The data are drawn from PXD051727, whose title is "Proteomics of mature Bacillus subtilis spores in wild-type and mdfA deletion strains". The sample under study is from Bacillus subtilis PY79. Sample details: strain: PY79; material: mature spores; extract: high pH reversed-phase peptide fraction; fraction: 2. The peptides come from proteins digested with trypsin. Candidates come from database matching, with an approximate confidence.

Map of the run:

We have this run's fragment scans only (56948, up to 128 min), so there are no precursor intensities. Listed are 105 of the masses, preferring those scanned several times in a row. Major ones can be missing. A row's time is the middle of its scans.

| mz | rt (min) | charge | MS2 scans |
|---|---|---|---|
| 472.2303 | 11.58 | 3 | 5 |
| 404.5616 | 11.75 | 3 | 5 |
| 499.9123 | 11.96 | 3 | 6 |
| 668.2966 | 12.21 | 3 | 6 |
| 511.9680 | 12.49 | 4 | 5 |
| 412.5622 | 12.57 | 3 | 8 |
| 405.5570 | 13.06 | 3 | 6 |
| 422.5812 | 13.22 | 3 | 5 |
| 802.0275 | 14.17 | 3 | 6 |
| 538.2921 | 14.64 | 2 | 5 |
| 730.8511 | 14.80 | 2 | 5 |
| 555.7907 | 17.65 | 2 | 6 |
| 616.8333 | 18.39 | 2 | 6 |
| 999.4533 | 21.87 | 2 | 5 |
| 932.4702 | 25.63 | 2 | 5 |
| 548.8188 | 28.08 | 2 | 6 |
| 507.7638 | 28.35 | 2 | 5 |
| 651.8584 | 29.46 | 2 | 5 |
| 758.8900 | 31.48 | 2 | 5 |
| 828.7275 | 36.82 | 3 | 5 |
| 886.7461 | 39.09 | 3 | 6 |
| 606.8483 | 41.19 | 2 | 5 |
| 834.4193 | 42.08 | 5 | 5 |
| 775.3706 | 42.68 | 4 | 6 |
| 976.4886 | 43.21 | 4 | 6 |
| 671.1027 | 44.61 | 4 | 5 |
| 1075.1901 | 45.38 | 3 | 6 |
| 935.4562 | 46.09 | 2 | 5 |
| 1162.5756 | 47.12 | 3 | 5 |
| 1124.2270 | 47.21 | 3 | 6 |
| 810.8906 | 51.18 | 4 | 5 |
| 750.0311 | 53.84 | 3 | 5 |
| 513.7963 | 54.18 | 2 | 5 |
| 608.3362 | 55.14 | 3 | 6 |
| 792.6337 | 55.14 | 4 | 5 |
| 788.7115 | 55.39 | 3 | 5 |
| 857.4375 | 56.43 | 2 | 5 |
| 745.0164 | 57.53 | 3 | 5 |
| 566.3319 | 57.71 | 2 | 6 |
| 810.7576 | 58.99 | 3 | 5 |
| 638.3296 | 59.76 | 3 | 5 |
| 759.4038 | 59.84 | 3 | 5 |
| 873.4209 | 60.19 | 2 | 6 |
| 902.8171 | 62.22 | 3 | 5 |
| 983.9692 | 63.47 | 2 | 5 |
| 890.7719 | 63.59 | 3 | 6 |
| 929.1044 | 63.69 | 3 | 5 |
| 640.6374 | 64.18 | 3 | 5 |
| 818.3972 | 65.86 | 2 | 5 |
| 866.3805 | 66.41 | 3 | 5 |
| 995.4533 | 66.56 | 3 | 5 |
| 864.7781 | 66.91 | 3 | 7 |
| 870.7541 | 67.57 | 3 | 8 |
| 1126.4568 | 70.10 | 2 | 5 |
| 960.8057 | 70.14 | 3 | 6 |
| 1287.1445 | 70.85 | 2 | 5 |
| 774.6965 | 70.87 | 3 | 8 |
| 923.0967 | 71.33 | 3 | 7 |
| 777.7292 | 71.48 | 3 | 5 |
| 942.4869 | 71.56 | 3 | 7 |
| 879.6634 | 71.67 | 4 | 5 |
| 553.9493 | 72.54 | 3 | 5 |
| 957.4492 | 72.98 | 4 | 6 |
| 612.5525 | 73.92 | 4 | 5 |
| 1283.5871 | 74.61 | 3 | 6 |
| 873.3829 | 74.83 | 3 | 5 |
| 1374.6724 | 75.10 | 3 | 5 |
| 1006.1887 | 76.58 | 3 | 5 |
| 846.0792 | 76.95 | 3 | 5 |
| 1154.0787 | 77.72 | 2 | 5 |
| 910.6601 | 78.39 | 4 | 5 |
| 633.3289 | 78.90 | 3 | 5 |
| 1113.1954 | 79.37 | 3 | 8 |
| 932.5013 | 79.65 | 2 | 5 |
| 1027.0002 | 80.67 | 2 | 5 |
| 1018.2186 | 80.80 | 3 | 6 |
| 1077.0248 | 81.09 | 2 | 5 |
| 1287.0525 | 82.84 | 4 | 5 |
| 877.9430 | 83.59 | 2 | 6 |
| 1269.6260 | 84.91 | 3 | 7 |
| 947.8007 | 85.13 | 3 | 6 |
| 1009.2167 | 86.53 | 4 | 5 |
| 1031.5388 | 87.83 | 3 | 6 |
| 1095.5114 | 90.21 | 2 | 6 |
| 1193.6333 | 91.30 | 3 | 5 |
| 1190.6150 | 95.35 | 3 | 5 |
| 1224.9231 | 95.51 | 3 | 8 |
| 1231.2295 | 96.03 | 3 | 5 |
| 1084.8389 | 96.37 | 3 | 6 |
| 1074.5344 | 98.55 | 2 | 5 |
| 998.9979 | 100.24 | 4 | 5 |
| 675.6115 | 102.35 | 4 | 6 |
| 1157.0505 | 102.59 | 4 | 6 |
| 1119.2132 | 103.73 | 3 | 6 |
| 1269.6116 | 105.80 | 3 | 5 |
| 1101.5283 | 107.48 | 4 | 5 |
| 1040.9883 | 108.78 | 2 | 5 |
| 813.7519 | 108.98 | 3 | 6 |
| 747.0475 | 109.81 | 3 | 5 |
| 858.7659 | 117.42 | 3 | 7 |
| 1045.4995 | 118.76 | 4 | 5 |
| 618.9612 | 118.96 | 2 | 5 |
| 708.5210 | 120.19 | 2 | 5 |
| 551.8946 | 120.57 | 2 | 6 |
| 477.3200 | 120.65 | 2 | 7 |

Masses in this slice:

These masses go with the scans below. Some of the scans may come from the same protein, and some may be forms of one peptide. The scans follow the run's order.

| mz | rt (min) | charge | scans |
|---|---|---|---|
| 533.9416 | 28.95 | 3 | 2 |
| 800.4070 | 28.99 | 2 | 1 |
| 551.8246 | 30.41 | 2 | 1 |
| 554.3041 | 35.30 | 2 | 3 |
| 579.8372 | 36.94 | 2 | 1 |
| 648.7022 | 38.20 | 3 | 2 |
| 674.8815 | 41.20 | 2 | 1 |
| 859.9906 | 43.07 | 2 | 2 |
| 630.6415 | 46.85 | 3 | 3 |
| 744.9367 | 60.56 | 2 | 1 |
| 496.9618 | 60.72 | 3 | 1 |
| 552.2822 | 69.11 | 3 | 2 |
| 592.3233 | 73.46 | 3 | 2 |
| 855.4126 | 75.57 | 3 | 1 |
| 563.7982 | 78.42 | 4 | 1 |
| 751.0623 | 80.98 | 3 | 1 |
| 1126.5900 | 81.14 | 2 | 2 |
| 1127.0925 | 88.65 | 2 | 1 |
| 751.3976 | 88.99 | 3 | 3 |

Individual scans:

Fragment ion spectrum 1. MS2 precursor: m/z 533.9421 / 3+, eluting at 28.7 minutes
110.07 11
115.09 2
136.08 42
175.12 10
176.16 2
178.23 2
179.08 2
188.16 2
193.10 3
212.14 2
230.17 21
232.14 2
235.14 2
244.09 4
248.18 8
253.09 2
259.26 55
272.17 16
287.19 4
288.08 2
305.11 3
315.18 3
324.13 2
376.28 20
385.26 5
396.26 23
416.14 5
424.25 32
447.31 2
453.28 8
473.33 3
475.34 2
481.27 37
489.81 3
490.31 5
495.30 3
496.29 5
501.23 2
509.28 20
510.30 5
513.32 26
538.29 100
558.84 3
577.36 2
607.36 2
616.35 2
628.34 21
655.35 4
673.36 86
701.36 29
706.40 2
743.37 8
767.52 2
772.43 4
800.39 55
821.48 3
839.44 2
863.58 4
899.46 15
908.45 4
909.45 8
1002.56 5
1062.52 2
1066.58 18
Ranked matches: {"(tmt)-GHGGYVGDDQIPR": "99%"}
Protein: 1,4-dihydroxy-2-naphthoyl-CoA synthase (menB, P23966)
Assigned peaks: imm. H (110.07), imm. Y (136.08), y1 (175.12), tag ion (230.17), int DQ (244.09), y2 (272.17), b1 (287.19), int GDD (288.08), y3 (385.26), a2 (396.26), int GDDQ (416.14), b2 (424.25), a3 (453.28), b3 (481.27), y4-H2O (495.30), y4-NH3 (496.29), a4 (510.30), y4 (513.32), b4 (538.29), y5 (628.34), a5 (673.36), b5 (701.36), y6 (743.37), y7 (800.39), b7-H2O (839.44), y8 (899.46), y9 (1062.52)

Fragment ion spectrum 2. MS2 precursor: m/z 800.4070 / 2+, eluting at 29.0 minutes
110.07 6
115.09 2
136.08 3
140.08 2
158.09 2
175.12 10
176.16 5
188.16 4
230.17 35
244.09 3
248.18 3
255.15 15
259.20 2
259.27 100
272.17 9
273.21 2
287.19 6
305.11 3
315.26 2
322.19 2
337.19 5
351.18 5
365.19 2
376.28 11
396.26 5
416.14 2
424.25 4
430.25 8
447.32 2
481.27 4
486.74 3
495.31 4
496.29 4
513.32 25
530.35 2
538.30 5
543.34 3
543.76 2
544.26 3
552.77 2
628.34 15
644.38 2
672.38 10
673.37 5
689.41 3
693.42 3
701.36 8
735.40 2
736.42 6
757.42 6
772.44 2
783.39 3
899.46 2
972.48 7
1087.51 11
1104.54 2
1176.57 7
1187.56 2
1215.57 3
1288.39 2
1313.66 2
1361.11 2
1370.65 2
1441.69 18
Same neutral mass as scan 1, at another charge and at about the same time. Recurring here: scan 1's b3, b4, b5, y1, y2, y4, y5 and y8.
Ranked matches: {"(tmt)-GHGGYVGDDQIPR": "99%"}
Protein: 1,4-dihydroxy-2-naphthoyl-CoA synthase (menB, P23966)
Assigned peaks: imm. H (110.07), imm. Y (136.08), y1-NH3 (158.09), y1 (175.12), tag ion (230.17), y2-NH3 (255.15), a1 (259.20), y2 (272.17), b1 (287.19), a2 (396.26), int GDDQ (416.14), b2 (424.25), b3 (481.27), b8²⁺ (486.74), y4-H2O (495.31), y4-NH3 (496.29), y4 (513.32), b4 (538.30), b9²⁺ (544.26), y5 (628.34), a5 (673.37), b5 (701.36), y8 (899.46), b8 (972.48), b9 (1087.51), y11 (1176.57), a10 (1187.56), b10 (1215.57)

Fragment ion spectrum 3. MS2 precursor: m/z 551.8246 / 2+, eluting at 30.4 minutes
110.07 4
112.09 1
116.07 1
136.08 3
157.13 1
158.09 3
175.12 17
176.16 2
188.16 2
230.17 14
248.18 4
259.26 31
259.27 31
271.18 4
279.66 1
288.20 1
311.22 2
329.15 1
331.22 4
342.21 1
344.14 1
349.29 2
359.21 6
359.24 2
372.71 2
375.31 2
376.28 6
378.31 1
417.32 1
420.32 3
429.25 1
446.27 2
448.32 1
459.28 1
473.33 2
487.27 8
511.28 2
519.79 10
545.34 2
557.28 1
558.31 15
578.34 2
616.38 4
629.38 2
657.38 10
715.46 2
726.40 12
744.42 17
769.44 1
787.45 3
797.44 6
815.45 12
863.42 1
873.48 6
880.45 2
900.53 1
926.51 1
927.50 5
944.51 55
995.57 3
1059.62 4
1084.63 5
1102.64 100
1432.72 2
Ranked matches: {"(tmt)-EQAVSALR": "99%"}
Protein: ATP synthase subunit b (atpF, P37814)
Assigned peaks: imm. R-NH3 (112.09), y1-NH3 (158.09), y1 (175.12), tag ion (230.17), y2-NH3 (271.18), y2 (288.20), a1 (331.22), y3-NH3 (342.21), b1 (359.21), y3 (359.24), y4-NH3 (429.25), y4 (446.27), a2 (459.28), b2 (487.27), y5 (545.34), b3 (558.31), y6 (616.38), a4 (629.38), b4 (657.38), b5-H2O (726.40), a6 (787.45), b6-H2O (797.44), b6 (815.45), parent (1102.64)

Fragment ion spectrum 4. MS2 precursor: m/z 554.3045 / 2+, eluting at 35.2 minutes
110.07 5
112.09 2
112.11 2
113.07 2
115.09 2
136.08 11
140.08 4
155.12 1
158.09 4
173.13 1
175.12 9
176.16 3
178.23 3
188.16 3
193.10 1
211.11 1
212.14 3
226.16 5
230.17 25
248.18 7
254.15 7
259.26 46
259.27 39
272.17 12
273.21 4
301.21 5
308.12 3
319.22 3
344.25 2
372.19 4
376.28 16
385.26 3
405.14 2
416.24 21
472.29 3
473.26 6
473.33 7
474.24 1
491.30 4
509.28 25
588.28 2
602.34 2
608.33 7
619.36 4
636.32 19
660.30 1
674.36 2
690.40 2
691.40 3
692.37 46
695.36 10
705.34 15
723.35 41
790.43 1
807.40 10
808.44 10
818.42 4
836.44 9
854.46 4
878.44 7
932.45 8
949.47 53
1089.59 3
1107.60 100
Ranked matches: {"(tmt)-AN(deam)GYSIPR": "99%"}
Protein: Gamma-D-glutamyl-L-lysine dipeptidyl-peptidase (ykfC, O35010)
Assigned peaks: imm. R-NH3 (112.09), imm. Y (136.08), y1-NH3 (158.09), y1 (175.12), tag ion (230.17), y2 (272.17), a1 (273.21), b1 (301.21), int GYS (308.12), y3 (385.26), b2 (416.24), y4 (472.29), b3 (473.26), a4 (608.33), b4 (636.32), y6-H2O (674.36), y6 (692.37), a5 (695.36), b5-H2O (705.34), b5 (723.35), y7 (807.40), a6 (808.44), b6-H2O (818.42), b6 (836.44), parent (1107.60)

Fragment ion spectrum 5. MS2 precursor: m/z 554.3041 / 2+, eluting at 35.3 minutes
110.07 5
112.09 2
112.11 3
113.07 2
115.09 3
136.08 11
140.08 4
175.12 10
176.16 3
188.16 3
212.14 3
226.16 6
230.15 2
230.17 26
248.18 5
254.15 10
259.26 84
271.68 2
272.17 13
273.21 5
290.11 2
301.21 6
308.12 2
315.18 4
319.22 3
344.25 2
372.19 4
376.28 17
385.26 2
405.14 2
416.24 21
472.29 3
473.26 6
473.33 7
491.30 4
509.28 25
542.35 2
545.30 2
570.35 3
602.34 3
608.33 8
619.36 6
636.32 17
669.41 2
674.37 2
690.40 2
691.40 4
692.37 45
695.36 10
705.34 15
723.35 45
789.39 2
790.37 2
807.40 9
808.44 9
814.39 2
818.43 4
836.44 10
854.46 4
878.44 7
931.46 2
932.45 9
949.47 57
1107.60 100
The same precursor as scan 4 and at about the same time. Shared peaks include scan 4's b5, b6, y1, y2, y3, y4, y6 and y7.
Ranked matches: {"(tmt)-AN(deam)GYSIPR": "99%"}
Protein: Gamma-D-glutamyl-L-lysine dipeptidyl-peptidase (ykfC, O35010)
Assigned peaks: imm. R-NH3 (112.09), imm. Y (136.08), y1 (175.12), tag ion (230.17), y2 (272.17), a1 (273.21), int GYS-H2O (290.11), b1 (301.21), int GYS (308.12), y3 (385.26), b2 (416.24), y4 (472.29), b3 (473.26), parent-H2O²⁺ (545.30), a4 (608.33), b4 (636.32), y6-H2O (674.37), y6 (692.37), a5 (695.36), b5-H2O (705.34), b5 (723.35), y7-H2O (789.39), y7-NH3 (790.37), y7 (807.40), a6 (808.44), b6-H2O (818.43), b6 (836.44), parent (1107.60)

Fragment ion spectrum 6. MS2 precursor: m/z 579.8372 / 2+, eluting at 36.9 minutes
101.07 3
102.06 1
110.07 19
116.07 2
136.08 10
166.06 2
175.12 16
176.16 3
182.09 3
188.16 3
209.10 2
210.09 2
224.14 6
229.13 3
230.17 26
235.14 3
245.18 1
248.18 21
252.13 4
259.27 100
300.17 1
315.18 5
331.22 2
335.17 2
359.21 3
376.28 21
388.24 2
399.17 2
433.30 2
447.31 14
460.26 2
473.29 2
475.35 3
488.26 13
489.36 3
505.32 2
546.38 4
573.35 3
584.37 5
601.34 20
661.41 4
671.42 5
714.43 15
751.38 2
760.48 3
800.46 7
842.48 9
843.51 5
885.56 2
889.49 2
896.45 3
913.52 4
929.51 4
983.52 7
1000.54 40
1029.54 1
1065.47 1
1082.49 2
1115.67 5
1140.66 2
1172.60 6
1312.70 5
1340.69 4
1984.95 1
Ranked matches: {"(tmt)-EEIIQAAR": "99%"}
Protein: ATP synthase subunit b (atpF, P37814)
Assigned peaks: imm. Q (101.07), imm. E (102.06), y1 (175.12), y2-NH3 (229.13), tag ion (230.17), y3-NH3 (300.17), a1 (331.22), b1 (359.21), a2 (460.26), b2 (488.26), a3 (573.35), b3 (601.34), y6 (671.42), b4 (714.43), y7 (800.46), b5 (842.48), b6 (913.52)

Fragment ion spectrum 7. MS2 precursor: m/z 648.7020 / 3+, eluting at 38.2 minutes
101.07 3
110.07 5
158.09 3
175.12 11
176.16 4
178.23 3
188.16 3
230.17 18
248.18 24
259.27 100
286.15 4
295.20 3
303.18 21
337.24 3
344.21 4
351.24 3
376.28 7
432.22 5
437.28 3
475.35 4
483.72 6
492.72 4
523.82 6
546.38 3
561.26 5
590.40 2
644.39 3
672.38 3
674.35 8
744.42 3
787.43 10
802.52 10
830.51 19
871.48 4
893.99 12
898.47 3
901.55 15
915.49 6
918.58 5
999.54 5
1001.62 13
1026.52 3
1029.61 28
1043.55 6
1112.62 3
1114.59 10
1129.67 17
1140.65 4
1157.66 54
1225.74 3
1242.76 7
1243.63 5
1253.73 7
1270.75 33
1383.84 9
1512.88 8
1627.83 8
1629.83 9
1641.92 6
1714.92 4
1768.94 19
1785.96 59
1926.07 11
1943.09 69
Ranked matches: {"(tmt)-NK(tmt)EAQQLIEEQR": "99%"}
Protein: ATP synthase subunit b (atpF, P37814)
Assigned peaks: imm. Q (101.07), y1-NH3 (158.09), y1 (175.12), tag ion (230.17), y2-NH3 (286.15), y2 (303.18), b1 (344.21), b2²⁺ (351.24), y3 (432.22), y4 (561.26), y5 (674.35), y6 (787.43), a3 (802.52), b3 (830.51), y7-NH3 (898.47), b4 (901.55), y7 (915.49), a5 (1001.62), y8-NH3 (1026.52), b5 (1029.61), y8 (1043.55), y9 (1114.59), a6 (1129.67), b6-NH3 (1140.65), b6 (1157.66), a7 (1242.76), y10 (1243.63), b7-NH3 (1253.73), b7 (1270.75), b8 (1383.84), b9 (1512.88), b10 (1641.92)

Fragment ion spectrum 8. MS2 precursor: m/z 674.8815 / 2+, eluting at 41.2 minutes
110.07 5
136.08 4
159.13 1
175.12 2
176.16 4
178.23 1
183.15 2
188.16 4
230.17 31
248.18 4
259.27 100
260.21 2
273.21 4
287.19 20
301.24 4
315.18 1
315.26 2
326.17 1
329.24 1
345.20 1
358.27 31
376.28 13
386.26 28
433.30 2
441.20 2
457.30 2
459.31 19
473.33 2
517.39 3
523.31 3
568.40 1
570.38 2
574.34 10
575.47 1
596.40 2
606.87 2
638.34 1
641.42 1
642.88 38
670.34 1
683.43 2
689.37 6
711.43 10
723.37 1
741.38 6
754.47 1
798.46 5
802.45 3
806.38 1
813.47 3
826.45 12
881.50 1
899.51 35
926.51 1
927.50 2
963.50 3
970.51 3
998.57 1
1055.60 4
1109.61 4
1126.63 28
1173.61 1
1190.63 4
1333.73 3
Ranked matches: {"(tmt)-GVPLDDM(ox)K(tmt)": "99%"}
Protein: Gamma-D-glutamyl-L-lysine dipeptidyl-peptidase (ykfC, O35010)
Assigned peaks: tag ion (230.17), b1 (287.19), int PLD (326.17), a2 (358.27), y1 (376.28), b2 (386.26), int PLDD (441.20), y2-CH4SO (459.31), y2 (523.31), a4 (568.40), y3-CH4SO (574.34), b4 (596.40), y3 (638.34), parent-CH4SO²⁺ (642.88), a5 (683.43), y4-CH4SO (689.37), b5 (711.43), a6 (798.46), y5-CH4SO (802.45), b6 (826.45), y6-CH4SO (899.51), y6 (963.50), y7-CH4SO (998.57)

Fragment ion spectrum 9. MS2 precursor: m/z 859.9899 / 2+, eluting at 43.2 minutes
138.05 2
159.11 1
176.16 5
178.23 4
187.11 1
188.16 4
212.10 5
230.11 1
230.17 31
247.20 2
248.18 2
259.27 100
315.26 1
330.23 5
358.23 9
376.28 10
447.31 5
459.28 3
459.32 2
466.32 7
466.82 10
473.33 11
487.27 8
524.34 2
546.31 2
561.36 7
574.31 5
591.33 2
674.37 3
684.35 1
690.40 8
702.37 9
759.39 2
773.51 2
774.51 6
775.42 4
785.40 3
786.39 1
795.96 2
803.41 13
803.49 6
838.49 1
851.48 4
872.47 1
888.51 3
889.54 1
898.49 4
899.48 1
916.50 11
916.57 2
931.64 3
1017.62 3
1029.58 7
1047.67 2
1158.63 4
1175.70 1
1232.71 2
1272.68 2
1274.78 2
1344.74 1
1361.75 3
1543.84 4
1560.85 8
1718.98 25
Ranked matches: {"(tmt)-QESQTLIENAK(tmt)": "99%"}
Protein: ATP synthase subunit b (atpF, P37814)
Assigned peaks: tag ion (230.17), a1 (330.23), b1 (358.23), y1 (376.28), y2 (447.31), a2 (459.28), b2 (487.27), a3 (546.31), y3 (561.36), b3 (574.31), a4 (674.37), b4-H2O (684.35), y4 (690.40), b4 (702.37), a5 (775.42), b5-H2O (785.40), b5-NH3 (786.39), b5 (803.41), y5 (803.49), parent-NH3²⁺ (851.48), a6 (888.51), b6-H2O (898.49), b6-NH3 (899.48), b6 (916.50), y6 (916.57), y7 (1017.62), b7 (1029.58), b8 (1158.63), y9 (1232.71), b9 (1272.68), y10-NH3 (1344.74), y10 (1361.75), parent (1718.98)

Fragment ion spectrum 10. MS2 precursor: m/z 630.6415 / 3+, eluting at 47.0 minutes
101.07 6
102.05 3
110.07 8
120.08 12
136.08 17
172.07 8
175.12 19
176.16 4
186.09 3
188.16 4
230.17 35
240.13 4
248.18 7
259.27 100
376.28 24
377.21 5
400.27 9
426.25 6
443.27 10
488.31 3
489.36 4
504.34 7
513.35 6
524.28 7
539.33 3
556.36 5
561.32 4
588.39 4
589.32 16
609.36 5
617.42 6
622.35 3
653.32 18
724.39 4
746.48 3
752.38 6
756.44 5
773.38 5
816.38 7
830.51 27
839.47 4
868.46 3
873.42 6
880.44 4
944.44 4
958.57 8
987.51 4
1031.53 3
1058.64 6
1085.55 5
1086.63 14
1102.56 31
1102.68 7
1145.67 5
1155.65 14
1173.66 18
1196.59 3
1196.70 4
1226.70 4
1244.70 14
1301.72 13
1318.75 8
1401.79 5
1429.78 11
Ranked matches: unknown

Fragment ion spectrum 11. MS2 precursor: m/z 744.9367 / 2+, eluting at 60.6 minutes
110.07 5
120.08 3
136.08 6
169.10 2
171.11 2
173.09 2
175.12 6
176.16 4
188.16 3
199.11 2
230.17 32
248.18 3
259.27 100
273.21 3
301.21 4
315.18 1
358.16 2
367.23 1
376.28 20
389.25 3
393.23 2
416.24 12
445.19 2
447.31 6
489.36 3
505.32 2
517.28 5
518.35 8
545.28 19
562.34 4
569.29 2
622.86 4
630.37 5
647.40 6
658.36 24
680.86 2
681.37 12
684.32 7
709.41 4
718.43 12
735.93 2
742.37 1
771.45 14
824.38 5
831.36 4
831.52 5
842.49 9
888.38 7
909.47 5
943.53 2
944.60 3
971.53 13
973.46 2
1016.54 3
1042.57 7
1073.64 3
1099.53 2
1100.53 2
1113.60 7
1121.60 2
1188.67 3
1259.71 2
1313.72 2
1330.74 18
Ranked matches: {"(tmt)-ADELIAEAAK(tmt)": "99%"}
Protein: 2',3'-cyclic-nucleotide 2'-phosphodiesterase (ymdB, O31775)
Assigned peaks: tag ion (230.17), a1 (273.21), b1 (301.21), int DEL (358.16), y1 (376.28), b2 (416.24), y2 (447.31), a3 (517.28), y3 (518.35), b3 (545.28), y4-NH3 (630.37), y4 (647.40), b4 (658.36), y5 (718.43), parent-H2O²⁺ (735.93), b5 (771.45), y6 (831.52), b6 (842.49), a7 (943.53), y7 (944.60), b7 (971.53), b8 (1042.57), y8 (1073.64), b9 (1113.60), y9 (1188.67)

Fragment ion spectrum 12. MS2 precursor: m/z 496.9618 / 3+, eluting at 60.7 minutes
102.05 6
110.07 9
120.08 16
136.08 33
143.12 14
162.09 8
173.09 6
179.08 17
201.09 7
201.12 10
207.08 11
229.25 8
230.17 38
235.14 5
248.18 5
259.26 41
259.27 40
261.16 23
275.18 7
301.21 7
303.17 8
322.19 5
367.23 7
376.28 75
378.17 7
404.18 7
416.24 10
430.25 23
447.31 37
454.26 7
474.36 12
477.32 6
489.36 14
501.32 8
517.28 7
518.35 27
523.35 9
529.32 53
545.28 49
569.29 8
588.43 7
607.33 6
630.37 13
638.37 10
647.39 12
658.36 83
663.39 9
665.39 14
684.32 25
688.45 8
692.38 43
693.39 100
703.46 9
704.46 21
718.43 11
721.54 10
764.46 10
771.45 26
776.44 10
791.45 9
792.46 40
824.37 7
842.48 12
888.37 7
The same neutral mass as scan 11, at another charge and at about the same time. Recurring here: that scan's b4, b5, b6, y1, y2, y3, y4 and y5.
Ranked matches: {"(tmt)-ADELIAEAAK(tmt)": "99%"}
Protein: 2',3'-cyclic-nucleotide 2'-phosphodiesterase (ymdB, O31775)
Assigned peaks: imm. E (102.05), tag ion (230.17), b1 (301.21), y1 (376.28), b2 (416.24), y2 (447.31), y3-NH3 (501.32), a3 (517.28), y3 (518.35), b3 (545.28), y4-NH3 (630.37), y4 (647.39), b4 (658.36), y5 (718.43), b5 (771.45), b6 (842.48)

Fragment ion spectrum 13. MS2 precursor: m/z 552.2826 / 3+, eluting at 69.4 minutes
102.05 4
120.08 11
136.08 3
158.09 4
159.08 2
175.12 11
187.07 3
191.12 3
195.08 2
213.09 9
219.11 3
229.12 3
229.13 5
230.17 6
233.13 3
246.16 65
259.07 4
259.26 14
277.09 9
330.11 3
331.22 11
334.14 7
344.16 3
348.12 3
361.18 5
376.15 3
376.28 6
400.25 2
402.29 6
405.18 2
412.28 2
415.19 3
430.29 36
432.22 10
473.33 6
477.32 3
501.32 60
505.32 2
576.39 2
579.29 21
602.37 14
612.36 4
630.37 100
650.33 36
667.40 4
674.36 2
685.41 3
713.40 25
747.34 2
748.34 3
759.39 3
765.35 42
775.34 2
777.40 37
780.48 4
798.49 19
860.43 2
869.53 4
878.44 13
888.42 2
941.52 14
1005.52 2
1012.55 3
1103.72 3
Ranked matches: {"(tmt)-TVAEM(ox)IDAFADAR": "99%"}
Protein: 1,4-dihydroxy-2-naphthoyl-CoA synthase (menB, P23966)
Assigned peaks: imm. E (102.05), imm. F (120.08), y1-NH3 (158.09), int DA-CO (159.08), y1 (175.12), int DA (187.07), int AF-CO (191.12), int AF (219.11), int ID (229.12), y2-NH3 (229.13), tag ion (230.17), y2 (246.16), int EM(ox)-H2O (259.07), int EM(ox) (277.09), int AEM(ox)-H2O (330.11), b1 (331.22), int DAF (334.14), y3-NH3 (344.16), int AEM(ox) (348.12), y3 (361.18), int M(ox)ID (376.15), a2 (402.29), int DAFA (405.18), b2-H2O (412.28), y4-NH3 (415.19), b2 (430.29), y4 (432.22), a3 (473.33), b3 (501.32), y5 (579.29), a4 (602.37), b4-H2O (612.36), b4 (630.37), y6 (650.33), b5-CH4SO (713.40), y7-H2O (747.34), b5-H2O (759.39), y7 (765.35), b5 (777.40), y8-H2O (860.43), y8 (878.44), b7-CH4SO (941.52), b7 (1005.52), b8-CH4SO (1012.55)

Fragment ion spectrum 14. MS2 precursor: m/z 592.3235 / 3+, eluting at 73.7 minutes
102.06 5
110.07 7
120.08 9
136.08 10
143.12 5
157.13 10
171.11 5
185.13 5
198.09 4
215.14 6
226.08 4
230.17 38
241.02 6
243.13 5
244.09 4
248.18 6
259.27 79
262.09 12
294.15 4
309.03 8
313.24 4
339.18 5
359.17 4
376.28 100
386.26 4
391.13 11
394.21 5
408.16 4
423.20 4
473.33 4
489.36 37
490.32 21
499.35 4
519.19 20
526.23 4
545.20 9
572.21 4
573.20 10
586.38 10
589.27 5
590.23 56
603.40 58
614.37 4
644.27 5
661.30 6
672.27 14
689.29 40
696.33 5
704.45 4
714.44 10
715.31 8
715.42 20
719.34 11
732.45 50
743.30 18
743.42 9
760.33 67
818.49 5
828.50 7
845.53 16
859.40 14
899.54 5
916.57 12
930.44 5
Ranked matches: {"(ac)-M(ox)TNNILANLELNK(tmt)": "80%"}
Protein: DNA methylase N-4/N-6 domain-containing protein (J5227_18360, A0A8I1WIK8), if the peptide is right
Assigned peaks: imm. E (102.06), tag ion (230.17), y1 (376.28), y2 (490.32), b4 (519.19), y3-NH3 (586.38), y3 (603.40), y4-H2O (714.44), y4-NH3 (715.42), y4 (732.45), y5-NH3 (828.50), y5 (845.53), b8 (930.44)

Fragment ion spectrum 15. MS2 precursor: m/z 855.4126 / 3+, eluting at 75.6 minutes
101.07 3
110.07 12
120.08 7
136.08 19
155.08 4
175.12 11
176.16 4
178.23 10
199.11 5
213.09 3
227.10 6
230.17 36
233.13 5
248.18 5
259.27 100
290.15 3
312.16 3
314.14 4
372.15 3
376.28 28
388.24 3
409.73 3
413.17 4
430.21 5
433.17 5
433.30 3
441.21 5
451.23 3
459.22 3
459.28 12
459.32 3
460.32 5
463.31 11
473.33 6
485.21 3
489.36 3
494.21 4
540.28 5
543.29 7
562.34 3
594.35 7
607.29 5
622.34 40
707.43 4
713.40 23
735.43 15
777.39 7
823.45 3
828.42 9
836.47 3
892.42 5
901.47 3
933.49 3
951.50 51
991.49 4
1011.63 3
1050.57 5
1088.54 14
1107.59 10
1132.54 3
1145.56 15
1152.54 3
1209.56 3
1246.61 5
Ranked matches: {"(tmt)-GTAYITDVGM(ox)TGPYDGILGM(ox)DR": "99%"}
Protein: 2',3'-cyclic-nucleotide 2'-phosphodiesterase (ymdB, O31775)
Assigned peaks: imm. Y (136.08), y1 (175.12), tag ion (230.17), y2 (290.15), b2 (388.24), y4-CH4SO (430.21), int GPYD (433.17), b3 (459.28), y4 (494.21), y5-CH4SO (543.29), a4 (594.35), y5 (607.29), b4 (622.34), a5 (707.43), y7-CH4SO (713.40), b5 (735.43), y7 (777.39), y8-CH4SO (828.42), b6 (836.47), y8 (892.42), b7-H2O (933.49), b7 (951.50), y9-CH4SO (991.49), b8 (1050.57), y10-CH4SO (1088.54), b9 (1107.59), y11-CH4SO (1145.56), y10 (1152.54), y11 (1209.56), y12-CH4SO (1246.61)

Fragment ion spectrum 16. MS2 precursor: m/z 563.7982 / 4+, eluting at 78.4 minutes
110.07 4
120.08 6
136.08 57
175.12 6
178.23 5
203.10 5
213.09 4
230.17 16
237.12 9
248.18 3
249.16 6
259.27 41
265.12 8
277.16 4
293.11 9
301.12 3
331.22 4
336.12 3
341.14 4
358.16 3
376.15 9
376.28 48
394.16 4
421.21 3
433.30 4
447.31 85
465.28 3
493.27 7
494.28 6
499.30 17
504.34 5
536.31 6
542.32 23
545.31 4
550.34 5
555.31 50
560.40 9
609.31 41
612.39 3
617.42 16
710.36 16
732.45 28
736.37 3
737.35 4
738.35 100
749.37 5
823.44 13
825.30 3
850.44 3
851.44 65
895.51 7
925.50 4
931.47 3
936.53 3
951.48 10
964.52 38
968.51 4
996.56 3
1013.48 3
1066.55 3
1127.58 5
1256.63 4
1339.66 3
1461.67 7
Ranked matches: {"(tmt)-TYDEILYETYN(deam)GIAK(tmt)": "99%"}
Protein: 1,4-dihydroxy-2-naphthoyl-CoA synthase (menB, P23966)
Assigned peaks: imm. Y (136.08), tag ion (230.17), int TY-CO (237.12), int LY-CO (249.16), int TY (265.12), int LY (277.16), int YE (293.11), b1 (331.22), int YN(deam)G (336.12), int DEI (358.16), int YET-H2O (376.15), y1 (376.28), int YET (394.16), y2 (447.31), b2 (494.28), y3 (560.40), b3 (609.31), y4 (617.42), a4 (710.36), y5 (732.45), b4 (738.35), a5 (823.44), b5 (851.44), y6 (895.51), a6 (936.53), b6 (964.52), y7 (996.56), b7 (1127.58), b8 (1256.63), b9-H2O (1339.66)

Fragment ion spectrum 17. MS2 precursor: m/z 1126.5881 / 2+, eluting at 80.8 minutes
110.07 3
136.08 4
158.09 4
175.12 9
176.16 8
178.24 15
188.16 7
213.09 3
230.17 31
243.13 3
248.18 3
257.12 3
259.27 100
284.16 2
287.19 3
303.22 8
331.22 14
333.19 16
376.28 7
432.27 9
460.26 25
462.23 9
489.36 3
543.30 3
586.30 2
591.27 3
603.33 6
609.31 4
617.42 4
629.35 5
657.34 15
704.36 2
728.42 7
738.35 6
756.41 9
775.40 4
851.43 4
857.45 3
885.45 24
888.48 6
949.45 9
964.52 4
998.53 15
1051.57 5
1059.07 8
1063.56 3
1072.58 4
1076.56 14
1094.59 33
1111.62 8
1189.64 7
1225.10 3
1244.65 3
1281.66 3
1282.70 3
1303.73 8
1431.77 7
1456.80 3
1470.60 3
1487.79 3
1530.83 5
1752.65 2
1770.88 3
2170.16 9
Same neutral mass as scan 16, in a different charge state, but 2 min later. Recurring here: that scan's b1, b3, b4, b5, b6, y1 and y4.
Ranked matches: {"(tmt)-TYDEILYETYN(deam)GIAK(tmt)": "65%"}
Protein: 1,4-dihydroxy-2-naphthoyl-CoA synthase (menB, P23966), if the peptide is right
Assigned peaks: imm. Y (136.08), tag ion (230.17), a1 (303.22), b1 (331.22), y1 (376.28), b3 (609.31), y4 (617.42), b4 (738.35), b5 (851.43), b6 (964.52)

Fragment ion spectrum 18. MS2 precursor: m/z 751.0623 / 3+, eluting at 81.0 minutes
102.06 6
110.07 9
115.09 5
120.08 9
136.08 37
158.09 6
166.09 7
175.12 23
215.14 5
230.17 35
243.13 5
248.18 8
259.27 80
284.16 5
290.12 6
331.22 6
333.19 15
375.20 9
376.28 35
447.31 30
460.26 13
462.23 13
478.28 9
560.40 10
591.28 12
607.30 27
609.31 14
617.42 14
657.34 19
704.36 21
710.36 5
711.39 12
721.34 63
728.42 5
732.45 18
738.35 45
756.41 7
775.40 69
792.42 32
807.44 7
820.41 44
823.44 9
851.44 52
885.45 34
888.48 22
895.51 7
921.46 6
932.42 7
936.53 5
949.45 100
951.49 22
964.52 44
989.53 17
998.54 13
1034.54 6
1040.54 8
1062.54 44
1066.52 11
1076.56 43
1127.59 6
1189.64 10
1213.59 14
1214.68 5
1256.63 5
Against scan 16, the neutral mass is about 1.00 Da lighter. Shared peaks include scan 16's b5, b6, b7, b8, y1, y2, y3 and y4.
Ranked matches: {"(tmt)-TYDEILYETYNGIAK(tmt)": "90%"}
Protein: 1,4-dihydroxy-2-naphthoyl-CoA synthase (menB, P23966)
Assigned peaks: imm. E (102.06), imm. Y (136.08), tag ion (230.17), b1 (331.22), y1 (376.28), y2 (447.31), y3 (560.40), b3 (609.31), y4 (617.42), a4 (710.36), b4 (738.35), a5 (823.44), b5 (851.44), a6 (936.53), b6 (964.52), b7 (1127.59), b8 (1256.63)

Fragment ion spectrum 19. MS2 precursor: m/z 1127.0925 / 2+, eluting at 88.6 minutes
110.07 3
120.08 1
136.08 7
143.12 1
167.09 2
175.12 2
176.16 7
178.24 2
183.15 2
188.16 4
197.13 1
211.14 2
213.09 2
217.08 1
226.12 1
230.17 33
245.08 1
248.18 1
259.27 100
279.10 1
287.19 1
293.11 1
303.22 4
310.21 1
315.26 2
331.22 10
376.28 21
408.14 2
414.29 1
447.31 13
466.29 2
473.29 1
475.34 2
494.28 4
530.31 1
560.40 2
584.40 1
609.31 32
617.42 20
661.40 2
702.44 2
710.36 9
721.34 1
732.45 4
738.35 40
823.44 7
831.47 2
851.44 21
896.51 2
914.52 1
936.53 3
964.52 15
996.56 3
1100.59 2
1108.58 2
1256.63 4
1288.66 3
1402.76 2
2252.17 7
Ranked matches: {"(tmt)-TYDEILYETYN(deam)GIAK(tmt) as its M+1 isotope": "90%"}
Protein: 1,4-dihydroxy-2-naphthoyl-CoA synthase (menB, P23966)
Assigned peaks: imm. Y (136.08), int DE-CO (217.08), tag ion (230.17), int DE (245.08), int YD (279.10), int YE (293.11), a1 (303.22), b1 (331.22), y1 (376.28), int YDE (408.14), y2 (447.31), a2 (466.29), b2 (494.28), y3 (560.40), b3 (609.31), y4 (617.42), a4 (710.36), y5 (732.45), b4 (738.35), a5 (823.44), b5 (851.44), a6 (936.53), b6 (964.52), y7 (996.56), y8-NH3 (1108.58), b8 (1256.63), y9 (1288.66), parent (2252.17)

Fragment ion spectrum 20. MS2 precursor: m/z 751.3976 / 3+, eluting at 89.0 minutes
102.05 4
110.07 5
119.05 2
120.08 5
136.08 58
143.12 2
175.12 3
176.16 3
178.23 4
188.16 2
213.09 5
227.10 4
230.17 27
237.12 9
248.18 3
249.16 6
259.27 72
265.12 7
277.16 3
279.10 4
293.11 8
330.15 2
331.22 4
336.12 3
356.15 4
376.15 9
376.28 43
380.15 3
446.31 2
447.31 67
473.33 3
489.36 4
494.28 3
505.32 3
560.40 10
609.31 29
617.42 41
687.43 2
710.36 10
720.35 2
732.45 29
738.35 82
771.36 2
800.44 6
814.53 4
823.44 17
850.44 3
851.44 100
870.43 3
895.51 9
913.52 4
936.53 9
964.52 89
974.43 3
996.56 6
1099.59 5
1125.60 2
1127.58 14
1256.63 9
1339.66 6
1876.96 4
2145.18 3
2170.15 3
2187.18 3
The same neutral mass as scan 16, in a different charge state, but 11 min later. Shared peaks include scan 16's b8, y1, y2, y3, y4, y5, y6 and y7.
Ranked matches: {"(tmt)-TYDEILYETYN(deam)GIAK(tmt)": "99%"}
Protein: 1,4-dihydroxy-2-naphthoyl-CoA synthase (menB, P23966)
Assigned peaks: imm. E (102.05), imm. Y (136.08), tag ion (230.17), int TY-CO (237.12), int LY-CO (249.16), int TY (265.12), int LY (277.16), int YD (279.10), int YE (293.11), b1 (331.22), int YN(deam)G (336.12), y1 (376.28), int TYN(deam) (380.15), y2 (447.31), b2 (494.28), y3 (560.40), b3 (609.31), y4 (617.42), a4 (710.36), b4-H2O (720.35), y5 (732.45), b4 (738.35), a5 (823.44), b5 (851.44), y6 (895.51), a6 (936.53), b6 (964.52), y7 (996.56), a7 (1099.59), y8 (1125.60), b7 (1127.58), b8 (1256.63), b9-H2O (1339.66)

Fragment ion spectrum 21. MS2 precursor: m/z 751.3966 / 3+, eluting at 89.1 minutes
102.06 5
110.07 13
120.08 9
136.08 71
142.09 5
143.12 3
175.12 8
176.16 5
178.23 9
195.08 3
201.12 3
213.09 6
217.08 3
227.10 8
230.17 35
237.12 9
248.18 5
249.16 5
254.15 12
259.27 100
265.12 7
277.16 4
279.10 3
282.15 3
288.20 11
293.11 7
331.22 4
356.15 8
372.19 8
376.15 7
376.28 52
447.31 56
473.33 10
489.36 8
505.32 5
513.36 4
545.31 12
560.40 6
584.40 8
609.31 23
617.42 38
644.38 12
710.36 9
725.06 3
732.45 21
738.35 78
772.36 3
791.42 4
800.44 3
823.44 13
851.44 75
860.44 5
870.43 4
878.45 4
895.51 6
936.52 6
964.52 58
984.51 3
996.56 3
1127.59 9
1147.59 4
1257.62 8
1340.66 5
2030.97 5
The same precursor as scan 20 and at about the same time. Shared peaks include that scan's b7, y1, y2, y3, y4, y5, y6 and y7.
Ranked matches: {"(tmt)-TYDEILYETYN(deam)GIAK(tmt)": "99%"}
Protein: 1,4-dihydroxy-2-naphthoyl-CoA synthase (menB, P23966)
Assigned peaks: imm. E (102.06), imm. Y (136.08), tag ion (230.17), int TY-CO (237.12), int LY-CO (249.16), int TY (265.12), int LY (277.16), int YD (279.10), int YE (293.11), b1 (331.22), y1 (376.28), y2 (447.31), y3 (560.40), b3 (609.31), y4 (617.42), a4 (710.36), y5 (732.45), b4 (738.35), a5 (823.44), b5 (851.44), y6 (895.51), a6 (936.52), b6 (964.52), y7 (996.56), b7 (1127.59)

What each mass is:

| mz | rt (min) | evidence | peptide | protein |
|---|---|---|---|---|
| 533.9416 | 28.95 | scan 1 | (tmt)-GHGGYVGDDQIPR | menB |
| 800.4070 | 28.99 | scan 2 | (tmt)-GHGGYVGDDQIPR | menB |
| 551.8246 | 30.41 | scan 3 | (tmt)-EQAVSALR | atpF |
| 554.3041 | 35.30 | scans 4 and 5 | (tmt)-AN(deam)GYSIPR | ykfC |
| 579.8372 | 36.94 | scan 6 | (tmt)-EEIIQAAR | atpF |
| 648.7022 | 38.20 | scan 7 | (tmt)-NK(tmt)EAQQLIEEQR | atpF |
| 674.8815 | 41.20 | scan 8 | (tmt)-GVPLDDM(ox)K(tmt) | ykfC |
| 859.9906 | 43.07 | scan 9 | (tmt)-QESQTLIENAK(tmt) | atpF |
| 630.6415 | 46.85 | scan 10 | not assigned | - |
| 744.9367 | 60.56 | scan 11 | (tmt)-ADELIAEAAK(tmt) | ymdB |
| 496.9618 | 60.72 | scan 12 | (tmt)-ADELIAEAAK(tmt) | ymdB |
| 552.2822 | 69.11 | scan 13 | (tmt)-TVAEM(ox)IDAFADAR | menB |
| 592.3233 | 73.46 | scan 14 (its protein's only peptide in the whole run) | (ac)-M(ox)TNNILANLELNK(tmt) (uncertain) | DNA methylase N-4/N-6 domain-containing protein (A0A8I1WIK8), if the peptide is right (rests on one peptide) |
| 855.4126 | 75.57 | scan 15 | (tmt)-GTAYITDVGM(ox)TGPYDGILGM(ox)DR | ymdB |
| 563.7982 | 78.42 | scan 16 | (tmt)-TYDEILYETYN(deam)GIAK(tmt) | menB |
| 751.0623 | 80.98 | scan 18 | (tmt)-TYDEILYETYNGIAK(tmt) | menB |
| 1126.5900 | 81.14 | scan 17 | (tmt)-TYDEILYETYN(deam)GIAK(tmt) (uncertain) | menB, if the peptide is right |
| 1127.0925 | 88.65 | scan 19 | (tmt)-TYDEILYETYN(deam)GIAK(tmt) as its M+1 isotope | menB |
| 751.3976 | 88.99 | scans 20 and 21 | (tmt)-TYDEILYETYN(deam)GIAK(tmt) | menB |

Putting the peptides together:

- Scans 1, 2, 13, 16, 18, 19, 20 and 21: 3 peptides of 1,4-dihydroxy-2-naphthoyl-CoA synthase (menB, P23966). These scans cover residues 9-23, 39-51 and 79-91 of its 271 residues. Scan 17 may belong here too.
- Scans 3, 6, 7 and 9: 4 peptides of ATP synthase subunit b (atpF, P37814). These scans cover residues 61-72, 80-90, 98-105 and 124-131 of its 170 residues.
- Scans 4, 5 and 8: 2 peptides of Gamma-D-glutamyl-L-lysine dipeptidyl-peptidase (ykfC, O35010). These scans cover residues 210-217 and 228-235 of its 296 residues.
- Scans 11, 12 and 15: 2 peptides of 2',3'-cyclic-nucleotide 2'-phosphodiesterase (ymdB, O31775). These scans cover residues 131-140 and 189-210 of its 264 residues.